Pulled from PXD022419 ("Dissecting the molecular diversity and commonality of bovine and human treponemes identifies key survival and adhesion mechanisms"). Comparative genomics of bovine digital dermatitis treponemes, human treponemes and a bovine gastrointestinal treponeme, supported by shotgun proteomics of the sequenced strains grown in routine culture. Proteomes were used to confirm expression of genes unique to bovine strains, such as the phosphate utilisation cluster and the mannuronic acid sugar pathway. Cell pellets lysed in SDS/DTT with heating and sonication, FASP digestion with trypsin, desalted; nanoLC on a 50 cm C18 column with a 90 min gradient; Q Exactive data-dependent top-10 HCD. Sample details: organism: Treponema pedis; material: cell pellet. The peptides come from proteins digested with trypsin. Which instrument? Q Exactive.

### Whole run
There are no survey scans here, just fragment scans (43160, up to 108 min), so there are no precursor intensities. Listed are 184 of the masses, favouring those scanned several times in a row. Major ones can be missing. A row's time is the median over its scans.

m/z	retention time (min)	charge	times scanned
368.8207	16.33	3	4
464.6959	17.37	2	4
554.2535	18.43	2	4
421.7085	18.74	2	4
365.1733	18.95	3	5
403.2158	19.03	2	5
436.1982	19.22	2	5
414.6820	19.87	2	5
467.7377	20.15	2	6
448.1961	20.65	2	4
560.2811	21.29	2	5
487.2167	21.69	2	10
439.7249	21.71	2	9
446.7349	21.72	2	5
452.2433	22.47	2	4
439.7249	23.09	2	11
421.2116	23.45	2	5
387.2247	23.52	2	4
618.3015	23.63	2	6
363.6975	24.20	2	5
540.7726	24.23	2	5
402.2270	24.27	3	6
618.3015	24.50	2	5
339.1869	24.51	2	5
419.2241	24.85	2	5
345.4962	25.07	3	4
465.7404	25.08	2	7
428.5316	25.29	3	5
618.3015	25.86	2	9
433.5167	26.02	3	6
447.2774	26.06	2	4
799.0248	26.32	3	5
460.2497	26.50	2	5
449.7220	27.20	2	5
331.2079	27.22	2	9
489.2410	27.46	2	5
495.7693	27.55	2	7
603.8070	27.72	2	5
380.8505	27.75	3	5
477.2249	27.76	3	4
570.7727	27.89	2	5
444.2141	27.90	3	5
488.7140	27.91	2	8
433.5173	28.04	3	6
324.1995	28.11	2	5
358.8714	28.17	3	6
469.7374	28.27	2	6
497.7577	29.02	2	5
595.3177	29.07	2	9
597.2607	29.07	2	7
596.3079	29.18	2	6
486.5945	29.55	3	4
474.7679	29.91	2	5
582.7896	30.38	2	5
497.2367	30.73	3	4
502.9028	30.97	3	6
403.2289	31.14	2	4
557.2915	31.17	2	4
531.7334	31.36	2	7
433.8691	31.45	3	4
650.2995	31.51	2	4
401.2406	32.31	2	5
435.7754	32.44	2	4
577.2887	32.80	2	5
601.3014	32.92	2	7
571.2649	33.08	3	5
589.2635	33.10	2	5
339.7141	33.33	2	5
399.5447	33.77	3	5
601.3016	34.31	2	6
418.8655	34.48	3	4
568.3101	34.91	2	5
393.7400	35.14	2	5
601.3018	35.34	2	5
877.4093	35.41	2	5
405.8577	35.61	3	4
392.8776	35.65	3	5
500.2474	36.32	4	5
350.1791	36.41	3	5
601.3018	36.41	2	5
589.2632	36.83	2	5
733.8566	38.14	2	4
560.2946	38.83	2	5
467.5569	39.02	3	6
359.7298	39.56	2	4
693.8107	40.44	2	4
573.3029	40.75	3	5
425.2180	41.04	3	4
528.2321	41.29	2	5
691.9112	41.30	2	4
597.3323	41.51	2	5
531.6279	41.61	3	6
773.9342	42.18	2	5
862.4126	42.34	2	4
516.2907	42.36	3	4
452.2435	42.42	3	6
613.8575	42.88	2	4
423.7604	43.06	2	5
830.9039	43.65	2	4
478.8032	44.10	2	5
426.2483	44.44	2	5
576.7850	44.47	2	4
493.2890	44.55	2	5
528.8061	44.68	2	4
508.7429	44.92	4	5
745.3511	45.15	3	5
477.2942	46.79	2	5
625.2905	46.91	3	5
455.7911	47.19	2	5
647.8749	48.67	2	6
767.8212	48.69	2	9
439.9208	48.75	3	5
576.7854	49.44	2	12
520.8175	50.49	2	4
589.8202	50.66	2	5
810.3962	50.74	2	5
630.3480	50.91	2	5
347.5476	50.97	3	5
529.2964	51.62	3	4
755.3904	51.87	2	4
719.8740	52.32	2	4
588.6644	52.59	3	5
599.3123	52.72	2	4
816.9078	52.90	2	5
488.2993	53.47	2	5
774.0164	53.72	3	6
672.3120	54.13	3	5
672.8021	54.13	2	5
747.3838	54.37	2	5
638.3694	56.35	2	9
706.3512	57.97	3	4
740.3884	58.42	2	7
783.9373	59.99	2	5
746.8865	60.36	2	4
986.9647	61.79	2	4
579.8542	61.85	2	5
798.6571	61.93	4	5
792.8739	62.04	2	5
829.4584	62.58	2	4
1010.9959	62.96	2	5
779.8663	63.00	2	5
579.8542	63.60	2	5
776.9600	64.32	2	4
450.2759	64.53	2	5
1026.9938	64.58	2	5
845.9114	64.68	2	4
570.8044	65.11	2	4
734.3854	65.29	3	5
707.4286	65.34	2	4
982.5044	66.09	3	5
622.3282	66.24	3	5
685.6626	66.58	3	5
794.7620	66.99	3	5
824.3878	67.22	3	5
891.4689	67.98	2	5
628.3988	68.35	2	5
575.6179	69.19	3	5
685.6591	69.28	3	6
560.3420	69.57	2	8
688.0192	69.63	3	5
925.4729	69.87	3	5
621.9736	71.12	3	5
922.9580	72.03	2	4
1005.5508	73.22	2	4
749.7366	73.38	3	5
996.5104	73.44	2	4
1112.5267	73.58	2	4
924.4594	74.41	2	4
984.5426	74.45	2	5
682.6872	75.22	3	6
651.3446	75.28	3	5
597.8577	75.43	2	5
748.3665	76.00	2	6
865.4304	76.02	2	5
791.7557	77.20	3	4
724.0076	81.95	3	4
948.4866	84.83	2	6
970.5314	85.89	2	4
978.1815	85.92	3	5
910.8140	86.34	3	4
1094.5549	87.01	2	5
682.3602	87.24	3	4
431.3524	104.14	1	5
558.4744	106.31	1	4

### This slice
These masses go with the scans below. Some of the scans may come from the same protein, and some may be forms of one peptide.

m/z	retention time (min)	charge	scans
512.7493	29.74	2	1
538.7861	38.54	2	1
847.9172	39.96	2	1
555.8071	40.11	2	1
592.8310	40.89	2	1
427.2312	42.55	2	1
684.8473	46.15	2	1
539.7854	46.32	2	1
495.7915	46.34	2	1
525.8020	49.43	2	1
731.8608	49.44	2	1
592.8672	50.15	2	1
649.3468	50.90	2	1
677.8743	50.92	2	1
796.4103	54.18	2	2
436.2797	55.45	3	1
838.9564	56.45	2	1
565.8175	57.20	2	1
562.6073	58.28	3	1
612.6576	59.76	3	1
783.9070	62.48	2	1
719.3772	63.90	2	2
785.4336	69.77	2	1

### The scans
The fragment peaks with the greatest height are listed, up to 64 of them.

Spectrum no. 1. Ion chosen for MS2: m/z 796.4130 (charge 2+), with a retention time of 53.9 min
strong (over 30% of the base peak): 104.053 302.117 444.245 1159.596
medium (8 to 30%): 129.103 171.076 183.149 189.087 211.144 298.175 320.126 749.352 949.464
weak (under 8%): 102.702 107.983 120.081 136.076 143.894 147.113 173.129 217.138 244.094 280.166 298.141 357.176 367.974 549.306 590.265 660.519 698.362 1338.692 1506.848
Fragment annotation: 104.053 immonium M, 129.103 y1-H2O, 147.113 y1, 171.076 b2-H2O, 183.149 IP-CO internal, 189.087 b2, 211.144 IP internal, 280.166 PLS-H2O internal, 298.141 PAE internal, 298.175 PLS internal, 302.117 b3-H2O, 320.126 b3, 444.245 y4, 749.352 y7, 949.464 y9, 1159.596 y11
Match: STMIPLSLSSMPAEK
Conf.: 90%
Protein: DUF4139 domain-containing protein (TPE_0016, S6A7Q9, Treponema pedis)

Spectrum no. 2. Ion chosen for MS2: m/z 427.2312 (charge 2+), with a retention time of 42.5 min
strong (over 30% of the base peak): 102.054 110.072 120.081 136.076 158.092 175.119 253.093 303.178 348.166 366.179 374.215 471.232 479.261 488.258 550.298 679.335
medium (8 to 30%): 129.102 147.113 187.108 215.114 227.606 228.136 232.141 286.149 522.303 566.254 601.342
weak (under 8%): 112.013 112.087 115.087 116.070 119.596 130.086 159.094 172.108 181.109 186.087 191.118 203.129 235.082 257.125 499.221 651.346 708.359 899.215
Fragment annotation: -
Match: no peptide assigned
A peptide near this m/z would explain some peaks: HDILAELNAAGR, 3+, precursor 427.23. Ions: 175.119 y1, 232.141 y2, 253.093 b2, 303.178 y3, 366.179 b3, 374.215 y4, 479.261 b4, 488.258 y5, 550.298 b5, 601.342 y6

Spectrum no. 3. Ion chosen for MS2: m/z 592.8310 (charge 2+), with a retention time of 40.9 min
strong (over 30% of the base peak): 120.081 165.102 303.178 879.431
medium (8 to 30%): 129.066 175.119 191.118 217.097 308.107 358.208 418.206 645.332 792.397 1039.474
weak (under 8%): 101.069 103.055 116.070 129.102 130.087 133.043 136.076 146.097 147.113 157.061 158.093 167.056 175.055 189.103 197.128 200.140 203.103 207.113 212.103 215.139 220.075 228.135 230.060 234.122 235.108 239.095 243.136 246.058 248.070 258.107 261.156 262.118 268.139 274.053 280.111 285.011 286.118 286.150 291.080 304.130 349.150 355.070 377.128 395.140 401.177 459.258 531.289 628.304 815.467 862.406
Fragment annotation: 101.069 a2, 129.066 b2, 129.102 y1-H2O, 130.087 y1-NH3, 147.113 y1, 258.107 b3, 261.156 y2, 358.208 y3, 459.258 y4
Match: GAEIEILTPNK
Conf.: 90%
Protein: DUF4139 domain-containing protein (TPE_0016, S6A7Q9, Treponema pedis)
Another precursor seems to contribute: FC(+57.02)SFNIDGAR, 2+, precursor 593.77. Ions: 175.119 y1, 303.178 y3, 308.107 b2, 395.140 b3, 418.206 y4, 531.289 y5, 645.332 y6, 792.397 y7, 879.431 y8

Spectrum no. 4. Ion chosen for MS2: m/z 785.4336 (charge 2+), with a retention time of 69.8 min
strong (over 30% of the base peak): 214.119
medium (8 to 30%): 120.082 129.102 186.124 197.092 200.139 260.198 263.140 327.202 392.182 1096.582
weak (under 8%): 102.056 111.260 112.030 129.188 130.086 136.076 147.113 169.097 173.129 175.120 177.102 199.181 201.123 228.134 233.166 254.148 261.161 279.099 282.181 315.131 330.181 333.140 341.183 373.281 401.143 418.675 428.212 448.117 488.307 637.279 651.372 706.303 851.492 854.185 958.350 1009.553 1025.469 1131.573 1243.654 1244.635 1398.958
Fragment annotation: 120.082 immonium F, 129.102 y1-H2O, 130.086 y1-NH3, 136.076 immonium Y, 147.113 y1, 173.129 SI-CO internal, 186.124 a2, 197.092 b2-NH3, 200.139 NL-CO internal, 201.123 SI internal, 214.119 b2, 228.134 NL internal, 233.166 LF-CO internal, 260.198 y2, 261.161 LF internal, 279.099 YD internal, 327.202 b3, 333.140 SSAS internal, 373.281 y3, 392.182 IYD internal, 488.307 y4, 651.372 y5, 851.492 y7, 1009.553 y9, 1096.582 y10, 1243.654 y11
Match: VNLFSSASIYDILK
Conf.: 99%
Protein: DUF4139 domain-containing protein (TPE_0016, S6A7Q9, Treponema pedis)

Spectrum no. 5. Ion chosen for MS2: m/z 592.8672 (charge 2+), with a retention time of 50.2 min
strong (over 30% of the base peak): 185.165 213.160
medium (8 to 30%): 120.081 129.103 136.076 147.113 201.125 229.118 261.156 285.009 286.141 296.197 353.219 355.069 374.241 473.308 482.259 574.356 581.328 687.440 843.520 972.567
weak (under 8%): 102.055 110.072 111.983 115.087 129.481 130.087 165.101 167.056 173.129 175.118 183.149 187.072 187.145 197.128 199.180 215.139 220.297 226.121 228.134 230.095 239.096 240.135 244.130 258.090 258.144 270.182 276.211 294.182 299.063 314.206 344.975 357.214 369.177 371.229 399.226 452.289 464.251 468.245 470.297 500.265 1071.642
Fragment annotation: 102.055 immonium E, 129.103 y1-H2O, 130.087 y1-NH3, 147.113 y1, 173.129 TV-CO internal, 185.165 a2, 187.072 EG internal, 187.145 LT-CO internal, 197.128 LT-H2O internal, 201.125 TV internal, 213.160 b2, 215.139 LT internal, 228.134 LN internal, 229.118 VE internal, 244.130 y2-NH3, 261.156 y2, 270.182 GVL internal, 286.141 VEG internal, 314.206 a3, 357.214 y3-NH3, 371.229 a4, 374.241 y3, 399.226 b4, 473.308 y4, 574.356 y5, 687.440 y6, 972.567 y9, 1071.642 y10
Match: IVEGVLTVLNK
Conf.: 99%
Protein: DUF4139 domain-containing protein (TPE_0016, S6A7Q9, Treponema pedis)

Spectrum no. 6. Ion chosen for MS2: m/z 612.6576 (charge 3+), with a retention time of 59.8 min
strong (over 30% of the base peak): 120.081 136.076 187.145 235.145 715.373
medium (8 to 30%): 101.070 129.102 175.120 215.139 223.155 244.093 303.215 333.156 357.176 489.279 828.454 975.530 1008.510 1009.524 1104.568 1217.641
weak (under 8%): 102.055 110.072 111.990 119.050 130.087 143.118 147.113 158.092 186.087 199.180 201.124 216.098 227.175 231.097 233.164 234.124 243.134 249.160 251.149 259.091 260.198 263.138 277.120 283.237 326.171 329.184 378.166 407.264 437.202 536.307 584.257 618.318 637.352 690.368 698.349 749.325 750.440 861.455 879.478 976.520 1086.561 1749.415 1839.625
Fragment annotation: 102.055 immonium E, 120.081 immonium F, 136.076 immonium Y, 158.092 y1-NH3, 175.120 y1, 199.180 LL-CO internal, 227.175 LL internal, 235.145 a2, 243.134 LE internal, 244.093 GDA internal, 263.138 b2, 277.120 EF internal, 303.215 y2, 357.176 GDAL internal, 489.279 y4, 618.318 y5, 698.349 y6-NH3, 715.373 y6, 828.454 y7, 975.530 y8, 1008.510 b9, 1086.561 y9-H2O, 1104.568 y9, 1217.641 y10
Match: YVGDALLEFLPEGEKR
Conf.: 99%
Protein: DUF4139 domain-containing protein (TPE_0016, S6A7Q9, Treponema pedis)
Another precursor seems to contribute: TIEELTEFLK, 2+, precursor 611.83. Ions: 147.113 y1, 215.139 b2, 260.198 y2, 407.264 y3, 536.307 y4, 637.352 y5, 750.440 y6, 879.478 y7

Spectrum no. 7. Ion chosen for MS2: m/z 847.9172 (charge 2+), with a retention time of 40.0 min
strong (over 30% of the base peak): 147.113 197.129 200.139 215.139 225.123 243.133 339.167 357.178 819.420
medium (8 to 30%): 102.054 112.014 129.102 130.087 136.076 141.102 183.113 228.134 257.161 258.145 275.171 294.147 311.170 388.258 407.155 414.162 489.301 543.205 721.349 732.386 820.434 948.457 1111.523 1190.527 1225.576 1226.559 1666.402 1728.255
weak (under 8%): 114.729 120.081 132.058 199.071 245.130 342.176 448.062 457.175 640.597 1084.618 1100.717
Fragment annotation: 102.054 a1, 129.102 y1-H2O, 130.087 y1-NH3, 136.076 immonium Y, 147.113 y1, 200.139 LN-CO internal, 215.139 a2, 225.123 b2-H2O, 228.134 LN internal, 243.133 b2, 257.161 y2-H2O, 258.145 y2-NH3, 275.171 y2, 339.167 b3-H2O, 342.176 NIN internal, 357.178 b3, 388.258 y3, 407.155 NYE internal, 489.301 y4, 732.386 y6, 819.420 y7, 948.457 y8, 1111.523 y9, 1225.576 y10
Match: ELNINYESENTLQK
Conf.: 99%
Protein: DUF4139 domain-containing protein (TPE_0016, S6A7Q9, Treponema pedis)

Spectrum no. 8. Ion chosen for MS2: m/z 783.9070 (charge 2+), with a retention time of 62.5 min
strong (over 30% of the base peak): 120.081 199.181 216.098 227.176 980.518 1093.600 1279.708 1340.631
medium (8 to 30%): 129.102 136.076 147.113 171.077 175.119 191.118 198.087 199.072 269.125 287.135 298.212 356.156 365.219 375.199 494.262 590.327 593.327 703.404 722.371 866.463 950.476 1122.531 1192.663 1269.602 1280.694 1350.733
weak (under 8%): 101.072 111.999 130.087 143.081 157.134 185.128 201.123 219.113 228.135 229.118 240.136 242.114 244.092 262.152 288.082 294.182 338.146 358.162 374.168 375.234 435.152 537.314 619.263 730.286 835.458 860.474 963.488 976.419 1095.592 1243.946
Fragment annotation: 120.081 immonium F, 129.102 y1-H2O, 130.087 y1-NH3, 147.113 y1, 199.181 a2, 227.176 b2, 288.082 GDD internal, 294.182 y2, 298.212 b3, 358.162 DIE internal, 365.219 y3, 435.152 FGDD internal, 494.262 y4, 593.327 y5, 722.371 y6, 835.458 y7, 950.476 y8, 1122.531 y10, 1269.602 y11, 1340.631 y12
Match: IIAFGDDIEVEAFK
Conf.: 99%
Protein: DUF4139 domain-containing protein (TPE_0016, S6A7Q9, Treponema pedis)
Another precursor seems to contribute: NTASVLNYLSQLSR, 2+, precursor 783.42. Ions: 175.119 y1, 216.098 b2, 262.152 y2, 287.135 b3, 374.168 b4, 375.234 y3, 590.327 y5, 980.518 y8, 1093.600 y9, 1192.663 y10, 1279.708 y11, 1350.733 y12

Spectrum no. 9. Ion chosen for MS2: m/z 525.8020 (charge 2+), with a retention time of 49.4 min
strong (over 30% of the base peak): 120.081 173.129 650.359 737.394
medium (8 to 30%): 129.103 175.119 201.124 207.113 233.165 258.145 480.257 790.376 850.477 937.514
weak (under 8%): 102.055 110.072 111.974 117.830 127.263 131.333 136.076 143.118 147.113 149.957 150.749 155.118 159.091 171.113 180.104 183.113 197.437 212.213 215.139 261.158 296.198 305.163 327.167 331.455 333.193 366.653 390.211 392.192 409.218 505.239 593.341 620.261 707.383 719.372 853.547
Fragment annotation: 120.081 immonium F, 143.118 GI-CO internal, 171.113 GI internal, 173.129 a2, 175.119 y1, 183.113 b2-H2O, 201.124 b2, 258.145 ISG internal, 296.198 b3-H2O, 305.163 y2-NH3, 392.192 y3-NH3, 409.218 y3, 480.257 y4, 593.341 y5, 650.359 y6, 737.394 y7, 850.477 y8, 937.514 y9
Match: LSISGIASFR
Conf.: 99%
Protein: Alpha/beta fold family hydrolase (TPE_0182, S5ZXF2, Treponema pedis)

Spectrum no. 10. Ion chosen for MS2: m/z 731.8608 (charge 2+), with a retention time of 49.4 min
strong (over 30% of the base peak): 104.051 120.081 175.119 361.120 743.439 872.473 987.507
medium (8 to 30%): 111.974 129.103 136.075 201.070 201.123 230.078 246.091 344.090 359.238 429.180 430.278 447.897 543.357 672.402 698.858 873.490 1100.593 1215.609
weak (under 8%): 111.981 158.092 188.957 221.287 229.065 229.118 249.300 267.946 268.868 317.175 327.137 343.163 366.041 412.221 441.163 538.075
Fragment annotation: 104.051 immonium M, 158.092 y1-NH3, 175.119 y1, 201.123 DL-CO internal, 229.065 b2-NH3, 229.118 DL internal, 230.078 ND internal, 246.091 b2, 343.163 NDL internal, 344.090 b3-NH3, 359.238 y3, 361.120 b3, 430.278 y4, 543.357 y5, 672.402 y6, 743.439 y7, 872.473 y8, 987.507 y9, 1100.593 y10, 1215.609 y11
Match: MNDLDEAELAAIR via the M+2 peak
Conf.: 99%
Protein: Small ribosomal subunit protein uS13 (rpsM, S5ZXB3, Treponema pedis)

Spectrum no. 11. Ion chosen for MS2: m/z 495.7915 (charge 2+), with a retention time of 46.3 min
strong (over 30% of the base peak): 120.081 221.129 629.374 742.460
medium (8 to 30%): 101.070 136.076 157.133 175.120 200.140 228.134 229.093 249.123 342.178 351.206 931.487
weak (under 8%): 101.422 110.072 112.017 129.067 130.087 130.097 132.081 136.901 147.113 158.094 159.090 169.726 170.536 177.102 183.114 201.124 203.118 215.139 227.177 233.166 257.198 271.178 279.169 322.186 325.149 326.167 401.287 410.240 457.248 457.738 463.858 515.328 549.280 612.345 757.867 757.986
Fragment annotation: 120.081 immonium F, 158.094 y1-NH3, 175.120 y1, 200.140 IN-CO internal, 221.129 a2, 227.177 II internal, 228.134 IN internal, 229.093 NN internal, 249.123 b2, 271.178 y2-NH3, 342.178 INN internal, 401.287 y3, 515.328 y4, 612.345 y5-NH3, 629.374 y5, 742.460 y6
Match: TFINNIIR
Conf.: 99%
Protein: Alpha/beta fold family hydrolase (TPE_0182, S5ZXF2, Treponema pedis)

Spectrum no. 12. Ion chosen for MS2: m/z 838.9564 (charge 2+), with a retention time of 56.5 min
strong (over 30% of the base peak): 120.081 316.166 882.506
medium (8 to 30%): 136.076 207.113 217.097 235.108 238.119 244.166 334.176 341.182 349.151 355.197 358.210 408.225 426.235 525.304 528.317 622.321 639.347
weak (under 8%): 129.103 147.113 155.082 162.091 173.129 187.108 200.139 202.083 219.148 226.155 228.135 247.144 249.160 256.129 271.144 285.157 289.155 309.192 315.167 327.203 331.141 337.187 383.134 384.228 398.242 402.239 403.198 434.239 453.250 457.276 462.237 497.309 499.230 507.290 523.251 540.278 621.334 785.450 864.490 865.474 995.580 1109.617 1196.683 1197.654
Fragment annotation: 120.081 immonium F, 129.103 y1-H2O, 147.113 y1, 155.082 PG internal, 187.108 SV internal, 200.139 NI-CO internal, 202.083 SN internal, 207.113 a2, 217.097 b2-H2O, 219.148 VF-CO internal, 226.155 y2-H2O, 228.135 NI internal, 235.108 b2, 238.119 PGT-H2O internal, 244.166 y2, 247.144 VF internal, 256.129 PGT internal, 285.157 AVN internal, 315.167 SNI internal, 316.166 b3-H2O, 331.141 FSN-H2O internal, 334.176 b3, 341.182 y3-NH3, 349.151 FSN internal, 355.197 PGTV internal, 358.210 y3, 384.228 y8-H2O 2+, 426.235 PGTVA internal, 457.276 y4, 462.237 FSNI internal, 525.304 PGTVAV internal, 528.317 y5, 785.450 y8, 864.490 y9-H2O, 865.474 y9-NH3, 882.506 y9, 995.580 y10, 1109.617 y11
Match: FSVFSNIPGTVAVNPK
Conf.: 99%
Protein: DUF4139 domain-containing protein (TPE_0016, S6A7Q9, Treponema pedis)

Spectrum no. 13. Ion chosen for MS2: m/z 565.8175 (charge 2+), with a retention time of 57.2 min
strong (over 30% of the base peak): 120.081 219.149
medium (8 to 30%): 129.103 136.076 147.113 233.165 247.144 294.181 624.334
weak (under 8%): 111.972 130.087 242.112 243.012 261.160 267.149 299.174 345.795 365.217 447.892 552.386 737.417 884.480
Fragment annotation: 120.081 immonium F, 129.103 y1-H2O, 130.087 y1-NH3, 147.113 y1, 219.149 a2, 233.165 FL-CO internal, 247.144 b2, 261.160 FL internal, 294.181 y2, 365.217 y3, 624.334 y6, 737.417 y7, 884.480 y8
Match: VFFLASTAFK
Conf.: 99%
Protein: Glutamine-dependent NAD(+) synthetase (nadE, S5ZRJ7, Treponema pedis)

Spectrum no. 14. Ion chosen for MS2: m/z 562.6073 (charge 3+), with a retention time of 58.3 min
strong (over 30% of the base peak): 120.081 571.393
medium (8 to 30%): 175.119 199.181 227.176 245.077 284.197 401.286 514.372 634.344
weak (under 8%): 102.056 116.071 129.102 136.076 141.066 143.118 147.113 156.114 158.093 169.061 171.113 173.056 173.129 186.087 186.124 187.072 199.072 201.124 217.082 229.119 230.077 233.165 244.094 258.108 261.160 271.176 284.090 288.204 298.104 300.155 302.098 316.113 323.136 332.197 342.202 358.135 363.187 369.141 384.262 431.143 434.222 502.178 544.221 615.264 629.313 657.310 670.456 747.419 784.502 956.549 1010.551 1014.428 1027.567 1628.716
Fragment annotation: 102.056 immonium E, 120.081 immonium F, 129.102 y1-H2O, 147.113 y1, 158.093 a2, 169.061 b2-NH3, 186.087 b2, 363.187 y3, 434.222 y4, 634.344 y6, 747.419 y7
Match: NAASEGDFFISLASEK
Conf.: 90%
Protein: DUF4139 domain-containing protein (TPE_0016, S6A7Q9, Treponema pedis)
Another precursor seems to contribute: LLDEGEAGDNVGLLLR, 3+, precursor 561.97. Ions: 175.119 y1, 227.176 b2, 288.204 y2, 342.202 b3, 401.286 y3, 514.372 y4, 571.393 y5, 657.310 b6, 670.456 y6, 784.502 y7, 956.549 y9

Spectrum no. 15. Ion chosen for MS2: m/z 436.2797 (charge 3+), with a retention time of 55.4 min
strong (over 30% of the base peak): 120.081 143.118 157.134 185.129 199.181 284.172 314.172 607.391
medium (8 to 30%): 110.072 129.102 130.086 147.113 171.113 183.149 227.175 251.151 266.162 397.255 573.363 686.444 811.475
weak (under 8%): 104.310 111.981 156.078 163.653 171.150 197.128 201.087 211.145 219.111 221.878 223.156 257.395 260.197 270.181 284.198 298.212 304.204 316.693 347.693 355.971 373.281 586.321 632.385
Fragment annotation: 110.072 immonium H, 120.081 immonium F, 129.102 y1-H2O, 130.086 y1-NH3, 143.118 AV-CO internal, 147.113 y1, 157.134 IA-CO internal, 171.113 AV internal, 183.149 PI-CO internal, 185.129 IA internal, 199.181 a2, 211.145 PI internal, 223.156 LH-CO internal, 227.175 b2, 251.151 LH internal, 266.162 y2-H2O, 270.181 AVV internal, 284.172 y2, 284.198 IAV internal, 298.212 b3, 397.255 y3, 607.391 y5, 811.475 y7
Match: IIAVVGFPILHK
Conf.: 99%
Protein: Glutamine-dependent NAD(+) synthetase (nadE, S5ZRJ7, Treponema pedis)

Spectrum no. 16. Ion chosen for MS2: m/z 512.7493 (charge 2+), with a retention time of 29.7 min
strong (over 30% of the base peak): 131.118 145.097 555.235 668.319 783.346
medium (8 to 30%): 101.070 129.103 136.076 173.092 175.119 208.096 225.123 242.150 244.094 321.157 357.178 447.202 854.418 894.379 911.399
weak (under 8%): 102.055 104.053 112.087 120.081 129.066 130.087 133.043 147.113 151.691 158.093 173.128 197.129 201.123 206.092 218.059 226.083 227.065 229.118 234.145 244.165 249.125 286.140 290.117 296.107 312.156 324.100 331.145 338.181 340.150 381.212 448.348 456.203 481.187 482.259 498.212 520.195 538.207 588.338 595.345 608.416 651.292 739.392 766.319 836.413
Fragment annotation: 101.070 immonium Q, 112.087 immonium R-NH3, 133.043 immonium C(cam), 136.076 immonium Y, 158.093 y1-NH3, 175.119 y1, 201.123 DI-CO internal, 218.059 GC(+57.02) internal, 225.123 b2-NH3, 229.118 DI internal, 242.150 b2, 244.094 QD internal, 286.140 DIG internal, 296.107 C(+57.02)Y-CO internal, 321.157 y2-NH3, 324.100 C(+57.02)Y internal, 331.145 IGC(+57.02) internal, 338.181 y2, 340.150 b3-NH3, 357.178 b3, 447.202 y7-H2O 2+, 456.203 y7 2+, 481.187 y3-NH3, 498.212 y3, 538.207 y4-NH3, 555.235 y4, 651.292 y5-NH3, 668.319 y5, 766.319 y6-NH3, 783.346 y6, 894.379 y7-NH3, 911.399 y7
Match: LQDIGC(+57.02)YR
Conf.: 99%
Protein: Small ribosomal subunit protein uS13 (rpsM, S5ZXB3, Treponema pedis)

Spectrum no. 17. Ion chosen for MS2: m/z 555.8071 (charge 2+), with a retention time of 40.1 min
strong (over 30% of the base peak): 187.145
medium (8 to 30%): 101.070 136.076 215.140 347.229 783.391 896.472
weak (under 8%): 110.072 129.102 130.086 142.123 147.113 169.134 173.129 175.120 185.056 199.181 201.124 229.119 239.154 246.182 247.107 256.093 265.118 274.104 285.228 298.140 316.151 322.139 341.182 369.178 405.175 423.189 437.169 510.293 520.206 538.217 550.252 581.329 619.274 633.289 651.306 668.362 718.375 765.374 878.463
Fragment annotation: 129.102 y1-H2O, 130.086 y1-NH3, 136.076 immonium Y, 147.113 y1, 173.129 TV-CO internal, 187.145 a2, 201.124 TV internal, 215.140 b2, 229.119 LD internal, 246.182 y2, 247.107 YT-H2O internal, 256.093 DSA-H2O internal, 265.118 YT internal, 274.104 DSA internal, 298.140 LDS-H2O internal, 316.151 LDS internal, 322.139 SAY internal, 347.229 y3, 423.189 SAYT internal, 437.169 DSAY internal, 510.293 y4, 581.329 y5, 668.362 y6, 765.374 y7-H2O, 783.391 y7, 878.463 y8-H2O, 896.472 y8
Match: TILDSAYTVK
Conf.: 99%
Protein: DUF4139 domain-containing protein (TPE_0016, S6A7Q9, Treponema pedis)

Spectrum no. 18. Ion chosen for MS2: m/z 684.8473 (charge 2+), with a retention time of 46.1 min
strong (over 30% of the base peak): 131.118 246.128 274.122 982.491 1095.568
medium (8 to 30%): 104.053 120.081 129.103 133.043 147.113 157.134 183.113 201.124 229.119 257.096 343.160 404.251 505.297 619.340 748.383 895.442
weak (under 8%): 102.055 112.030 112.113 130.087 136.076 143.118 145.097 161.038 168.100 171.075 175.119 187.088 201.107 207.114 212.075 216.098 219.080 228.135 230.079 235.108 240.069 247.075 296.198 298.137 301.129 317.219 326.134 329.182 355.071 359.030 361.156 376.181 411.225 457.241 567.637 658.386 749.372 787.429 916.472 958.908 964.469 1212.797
Fragment annotation: 102.055 immonium E, 120.081 immonium F, 129.103 y1-H2O, 130.087 y1-NH3, 133.043 immonium C(cam), 147.113 y1, 183.113 IS-H2O internal, 201.124 IS internal, 207.114 SF-CO internal, 216.098 NT internal, 235.108 SF internal, 246.128 a2, 274.122 b2, 317.219 y3, 361.156 C(+57.02)IS internal, 404.251 y4, 505.297 y5, 619.340 y6, 748.383 y7, 895.442 y8, 964.469 y9-H2O, 982.491 y9, 1095.568 y10
Match: LC(+57.02)ISFENTSGLK
Conf.: 99%
Protein: DUF4139 domain-containing protein (TPE_0016, S6A7Q9, Treponema pedis)

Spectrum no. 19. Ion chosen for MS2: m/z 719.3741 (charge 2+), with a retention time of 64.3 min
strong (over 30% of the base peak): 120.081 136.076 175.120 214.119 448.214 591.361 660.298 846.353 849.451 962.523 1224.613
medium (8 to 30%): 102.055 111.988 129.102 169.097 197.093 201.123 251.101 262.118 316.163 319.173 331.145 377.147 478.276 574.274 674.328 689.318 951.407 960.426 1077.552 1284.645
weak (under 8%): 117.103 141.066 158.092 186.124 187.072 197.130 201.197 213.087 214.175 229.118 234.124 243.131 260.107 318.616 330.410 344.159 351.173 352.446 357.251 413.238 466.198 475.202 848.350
Fragment annotation: 102.055 immonium E, 120.081 immonium F, 158.092 y1-NH3, 175.120 y1, 186.124 a2, 197.093 b2-NH3, 201.123 DI-CO internal, 214.119 b2, 229.118 DI internal, 234.124 NF-CO internal, 243.131 IE internal, 262.118 NF internal, 344.159 b3-NH3, 377.147 NFD internal, 478.276 y4, 591.361 y5, 849.451 y7, 962.523 y8, 1077.552 y9, 1224.613 y10
Match: VNFDIEELGFVR
Conf.: 99%
Protein: Glutamine-dependent NAD(+) synthetase (nadE, S5ZRJ7, Treponema pedis)

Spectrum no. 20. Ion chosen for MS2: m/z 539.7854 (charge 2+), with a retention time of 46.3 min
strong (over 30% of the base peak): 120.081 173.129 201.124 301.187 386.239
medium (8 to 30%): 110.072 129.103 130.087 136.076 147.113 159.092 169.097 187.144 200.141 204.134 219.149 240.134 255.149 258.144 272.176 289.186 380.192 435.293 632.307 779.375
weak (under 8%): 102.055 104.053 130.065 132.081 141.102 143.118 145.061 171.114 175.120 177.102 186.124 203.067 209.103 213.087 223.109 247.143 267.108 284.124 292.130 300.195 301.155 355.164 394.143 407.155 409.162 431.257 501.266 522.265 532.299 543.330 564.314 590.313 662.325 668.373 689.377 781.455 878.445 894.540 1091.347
Fragment annotation: 104.053 immonium M, 120.081 immonium F, 129.103 y1-H2O, 130.087 y1-NH3, 141.102 PA-CO internal, 147.113 y1, 169.097 PA internal, 173.129 a2, 200.141 y2-H2O, 201.124 b2, 213.087 DP internal, 219.149 VF-CO internal, 240.134 PAA internal, 247.143 VF internal, 284.124 DPA internal, 289.186 y3, 300.195 b3, 355.164 DPAA internal, 386.239 y4, 394.143 FMD internal, 501.266 y5, 632.307 y6, 779.375 y7, 878.445 y8
Match: SLVFMDPAAK
Conf.: 99%
Protein: DUF4139 domain-containing protein (TPE_0016, S6A7Q9, Treponema pedis)

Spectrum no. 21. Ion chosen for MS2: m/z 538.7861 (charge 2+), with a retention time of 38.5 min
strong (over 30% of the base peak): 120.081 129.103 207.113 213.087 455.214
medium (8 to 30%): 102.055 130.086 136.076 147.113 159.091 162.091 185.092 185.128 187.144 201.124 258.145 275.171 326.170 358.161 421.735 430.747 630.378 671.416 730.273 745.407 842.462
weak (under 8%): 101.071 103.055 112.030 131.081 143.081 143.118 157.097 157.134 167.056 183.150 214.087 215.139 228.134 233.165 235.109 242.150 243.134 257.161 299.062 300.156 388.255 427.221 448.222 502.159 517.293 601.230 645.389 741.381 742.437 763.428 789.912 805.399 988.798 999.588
Fragment annotation: 101.071 immonium Q, 102.055 immonium E, 120.081 immonium F, 129.103 y1-H2O, 130.086 y1-NH3, 147.113 y1, 207.113 a2, 235.109 b2, 257.161 y2-H2O, 258.145 y2-NH3, 275.171 y2, 326.170 PDI internal, 358.161 DIE internal, 388.255 y3, 421.735 y7 2+, 455.214 PDIE internal, 517.293 y4, 630.378 y5, 745.407 y6, 842.462 y7
Match: FSPDIEIQK
Conf.: 99%
Protein: Alpha/beta fold family hydrolase (TPE_0182, S5ZXF2, Treponema pedis)

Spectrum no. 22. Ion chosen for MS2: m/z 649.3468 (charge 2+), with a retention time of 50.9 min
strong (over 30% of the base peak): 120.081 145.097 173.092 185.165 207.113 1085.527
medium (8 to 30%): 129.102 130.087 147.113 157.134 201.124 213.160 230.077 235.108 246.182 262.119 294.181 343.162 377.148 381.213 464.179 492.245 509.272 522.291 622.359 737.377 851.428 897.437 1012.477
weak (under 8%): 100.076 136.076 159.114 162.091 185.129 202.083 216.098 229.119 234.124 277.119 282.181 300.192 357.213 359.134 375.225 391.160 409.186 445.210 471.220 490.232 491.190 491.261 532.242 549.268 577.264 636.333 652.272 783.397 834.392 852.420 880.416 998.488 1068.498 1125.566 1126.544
Fragment annotation: 120.081 immonium F, 129.102 y1-H2O, 130.087 y1-NH3, 147.113 y1, 185.165 a2, 201.124 DI-CO internal, 202.083 ND-CO internal, 207.113 SF-CO internal, 213.160 b2, 216.098 QS internal, 229.119 DI internal, 230.077 ND internal, 234.124 FN-CO internal, 235.108 SF internal, 262.119 FN internal, 282.181 b3-H2O, 294.181 y2, 300.192 b3, 343.162 NDI internal, 377.148 FND internal, 381.213 y3, 464.179 SFND internal, 471.220 NDIQ internal, 490.232 FNDI internal, 491.261 y4-H2O, 492.245 y4-NH3, 509.272 y4, 622.359 y5, 737.377 y6, 834.392 y7-NH3, 851.428 y7, 998.488 y8, 1068.498 y9-NH3, 1085.527 y9
Match: LVSFNDIQSFK
Conf.: 99%
Protein: DUF4139 domain-containing protein (TPE_0016, S6A7Q9, Treponema pedis)
Another precursor seems to contribute: TALDNFNFEVK, 2+, precursor 649.33. Ions: 173.092 b2, 246.182 y2, 375.225 y3, 522.291 y4, 636.333 y5, 1012.477 y8, 1125.566 y9

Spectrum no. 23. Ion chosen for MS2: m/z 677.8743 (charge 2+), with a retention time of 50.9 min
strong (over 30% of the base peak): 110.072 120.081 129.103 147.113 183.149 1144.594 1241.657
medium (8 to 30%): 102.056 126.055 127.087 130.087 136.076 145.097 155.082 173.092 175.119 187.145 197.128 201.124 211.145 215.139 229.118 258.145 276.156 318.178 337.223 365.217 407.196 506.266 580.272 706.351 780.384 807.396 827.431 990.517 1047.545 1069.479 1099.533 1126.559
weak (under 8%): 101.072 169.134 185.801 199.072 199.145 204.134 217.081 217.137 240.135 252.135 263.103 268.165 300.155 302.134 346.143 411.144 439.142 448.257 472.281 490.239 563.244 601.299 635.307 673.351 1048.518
Fragment annotation: 120.081 immonium F, 127.087 PG-CO internal, 129.103 y1-H2O, 130.087 y1-NH3, 147.113 y1, 155.082 PG internal, 183.149 a2, 187.145 IT-CO internal, 197.128 IT-H2O internal, 201.124 TV internal, 204.134 y2, 211.145 b2, 215.139 IT internal, 252.135 PPG internal, 263.103 FD internal, 268.165 GPI internal, 318.178 y3, 337.223 a4, 365.217 b4, 563.244 y5-NH3, 580.272 y5, 673.351 PITVFD internal, 780.384 y7, 990.517 y9, 1047.545 y10, 1144.594 y11, 1241.657 y12
Match: LPPGPITVFDNGK
Conf.: 99%
Protein: DUF4139 domain-containing protein (TPE_0016, S6A7Q9, Treponema pedis)
Another precursor seems to contribute: ATLDFTAEVMEK, 2+, precursor 677.83. Ions: 173.092 b2, 276.156 y2, 407.196 y3, 506.266 y4, 635.307 y5, 807.396 y7, 1069.479 y9

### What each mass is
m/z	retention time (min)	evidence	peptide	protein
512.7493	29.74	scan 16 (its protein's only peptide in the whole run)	LQDIGC(+57.02)YR	rpsM (rests on one peptide)
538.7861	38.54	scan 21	FSPDIEIQK	Alpha/beta fold family hydrolase (S5ZXF2)
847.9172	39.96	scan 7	ELNINYESENTLQK	DUF4139 domain-containing protein (S6A7Q9)
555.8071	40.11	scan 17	TILDSAYTVK	DUF4139 domain-containing protein (S6A7Q9)
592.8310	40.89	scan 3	GAEIEILTPNK	DUF4139 domain-containing protein (S6A7Q9)
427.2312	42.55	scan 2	unassigned	-
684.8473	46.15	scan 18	LC(+57.02)ISFENTSGLK	DUF4139 domain-containing protein (S6A7Q9)
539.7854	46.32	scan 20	SLVFMDPAAK	DUF4139 domain-containing protein (S6A7Q9)
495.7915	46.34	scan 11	TFINNIIR	Alpha/beta fold family hydrolase (S5ZXF2)
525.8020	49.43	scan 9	LSISGIASFR	Alpha/beta fold family hydrolase (S5ZXF2)
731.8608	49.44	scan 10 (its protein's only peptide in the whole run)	MNDLDEAELAAIR via the M+2 peak	rpsM (rests on one peptide)
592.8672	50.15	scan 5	IVEGVLTVLNK	DUF4139 domain-containing protein (S6A7Q9)
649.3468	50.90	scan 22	LVSFNDIQSFK	DUF4139 domain-containing protein (S6A7Q9)
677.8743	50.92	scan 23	LPPGPITVFDNGK	DUF4139 domain-containing protein (S6A7Q9)
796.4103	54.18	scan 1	STMIPLSLSSMPAEK	DUF4139 domain-containing protein (S6A7Q9)
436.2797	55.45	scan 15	IIAVVGFPILHK	nadE
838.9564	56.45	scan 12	FSVFSNIPGTVAVNPK	DUF4139 domain-containing protein (S6A7Q9)
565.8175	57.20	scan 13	VFFLASTAFK	nadE
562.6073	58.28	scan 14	NAASEGDFFISLASEK	DUF4139 domain-containing protein (S6A7Q9)
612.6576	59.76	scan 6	YVGDALLEFLPEGEKR	DUF4139 domain-containing protein (S6A7Q9)
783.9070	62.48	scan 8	IIAFGDDIEVEAFK	DUF4139 domain-containing protein (S6A7Q9)
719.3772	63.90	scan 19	VNFDIEELGFVR	nadE
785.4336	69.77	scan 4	VNLFSSASIYDILK	DUF4139 domain-containing protein (S6A7Q9)

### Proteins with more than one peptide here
- Scans 1, 3, 4, 5, 6, 7, 8, 12, 14, 17, 18, 20, 22 and 23: 14 peptides of DUF4139 domain-containing protein (TPE_0016, S6A7Q9, Treponema pedis). These scans cover residues 76-99, 106-119, 123-133, 145-160, 164-174, 374-459 and 472-492 of its 672 residues.
- Scans 9, 11 and 21: 3 peptides of Alpha/beta fold family hydrolase (TPE_0182, S5ZXF2, Treponema pedis). These scans cover residues 80-89, 228-236 and 302-309 of its 313 residues.
- Scans 10 and 16: 2 peptides of Small ribosomal subunit protein uS13 (rpsM, S5ZXB3, Treponema pedis). These scans cover residues 78-90 and 114-121 of its 155 residues.
- Scans 13, 15 and 19: 3 peptides of Glutamine-dependent NAD(+) synthetase (nadE, S5ZRJ7, Treponema pedis). These scans cover residues 5-16, 92-103 and 596-605 of its 673 residues.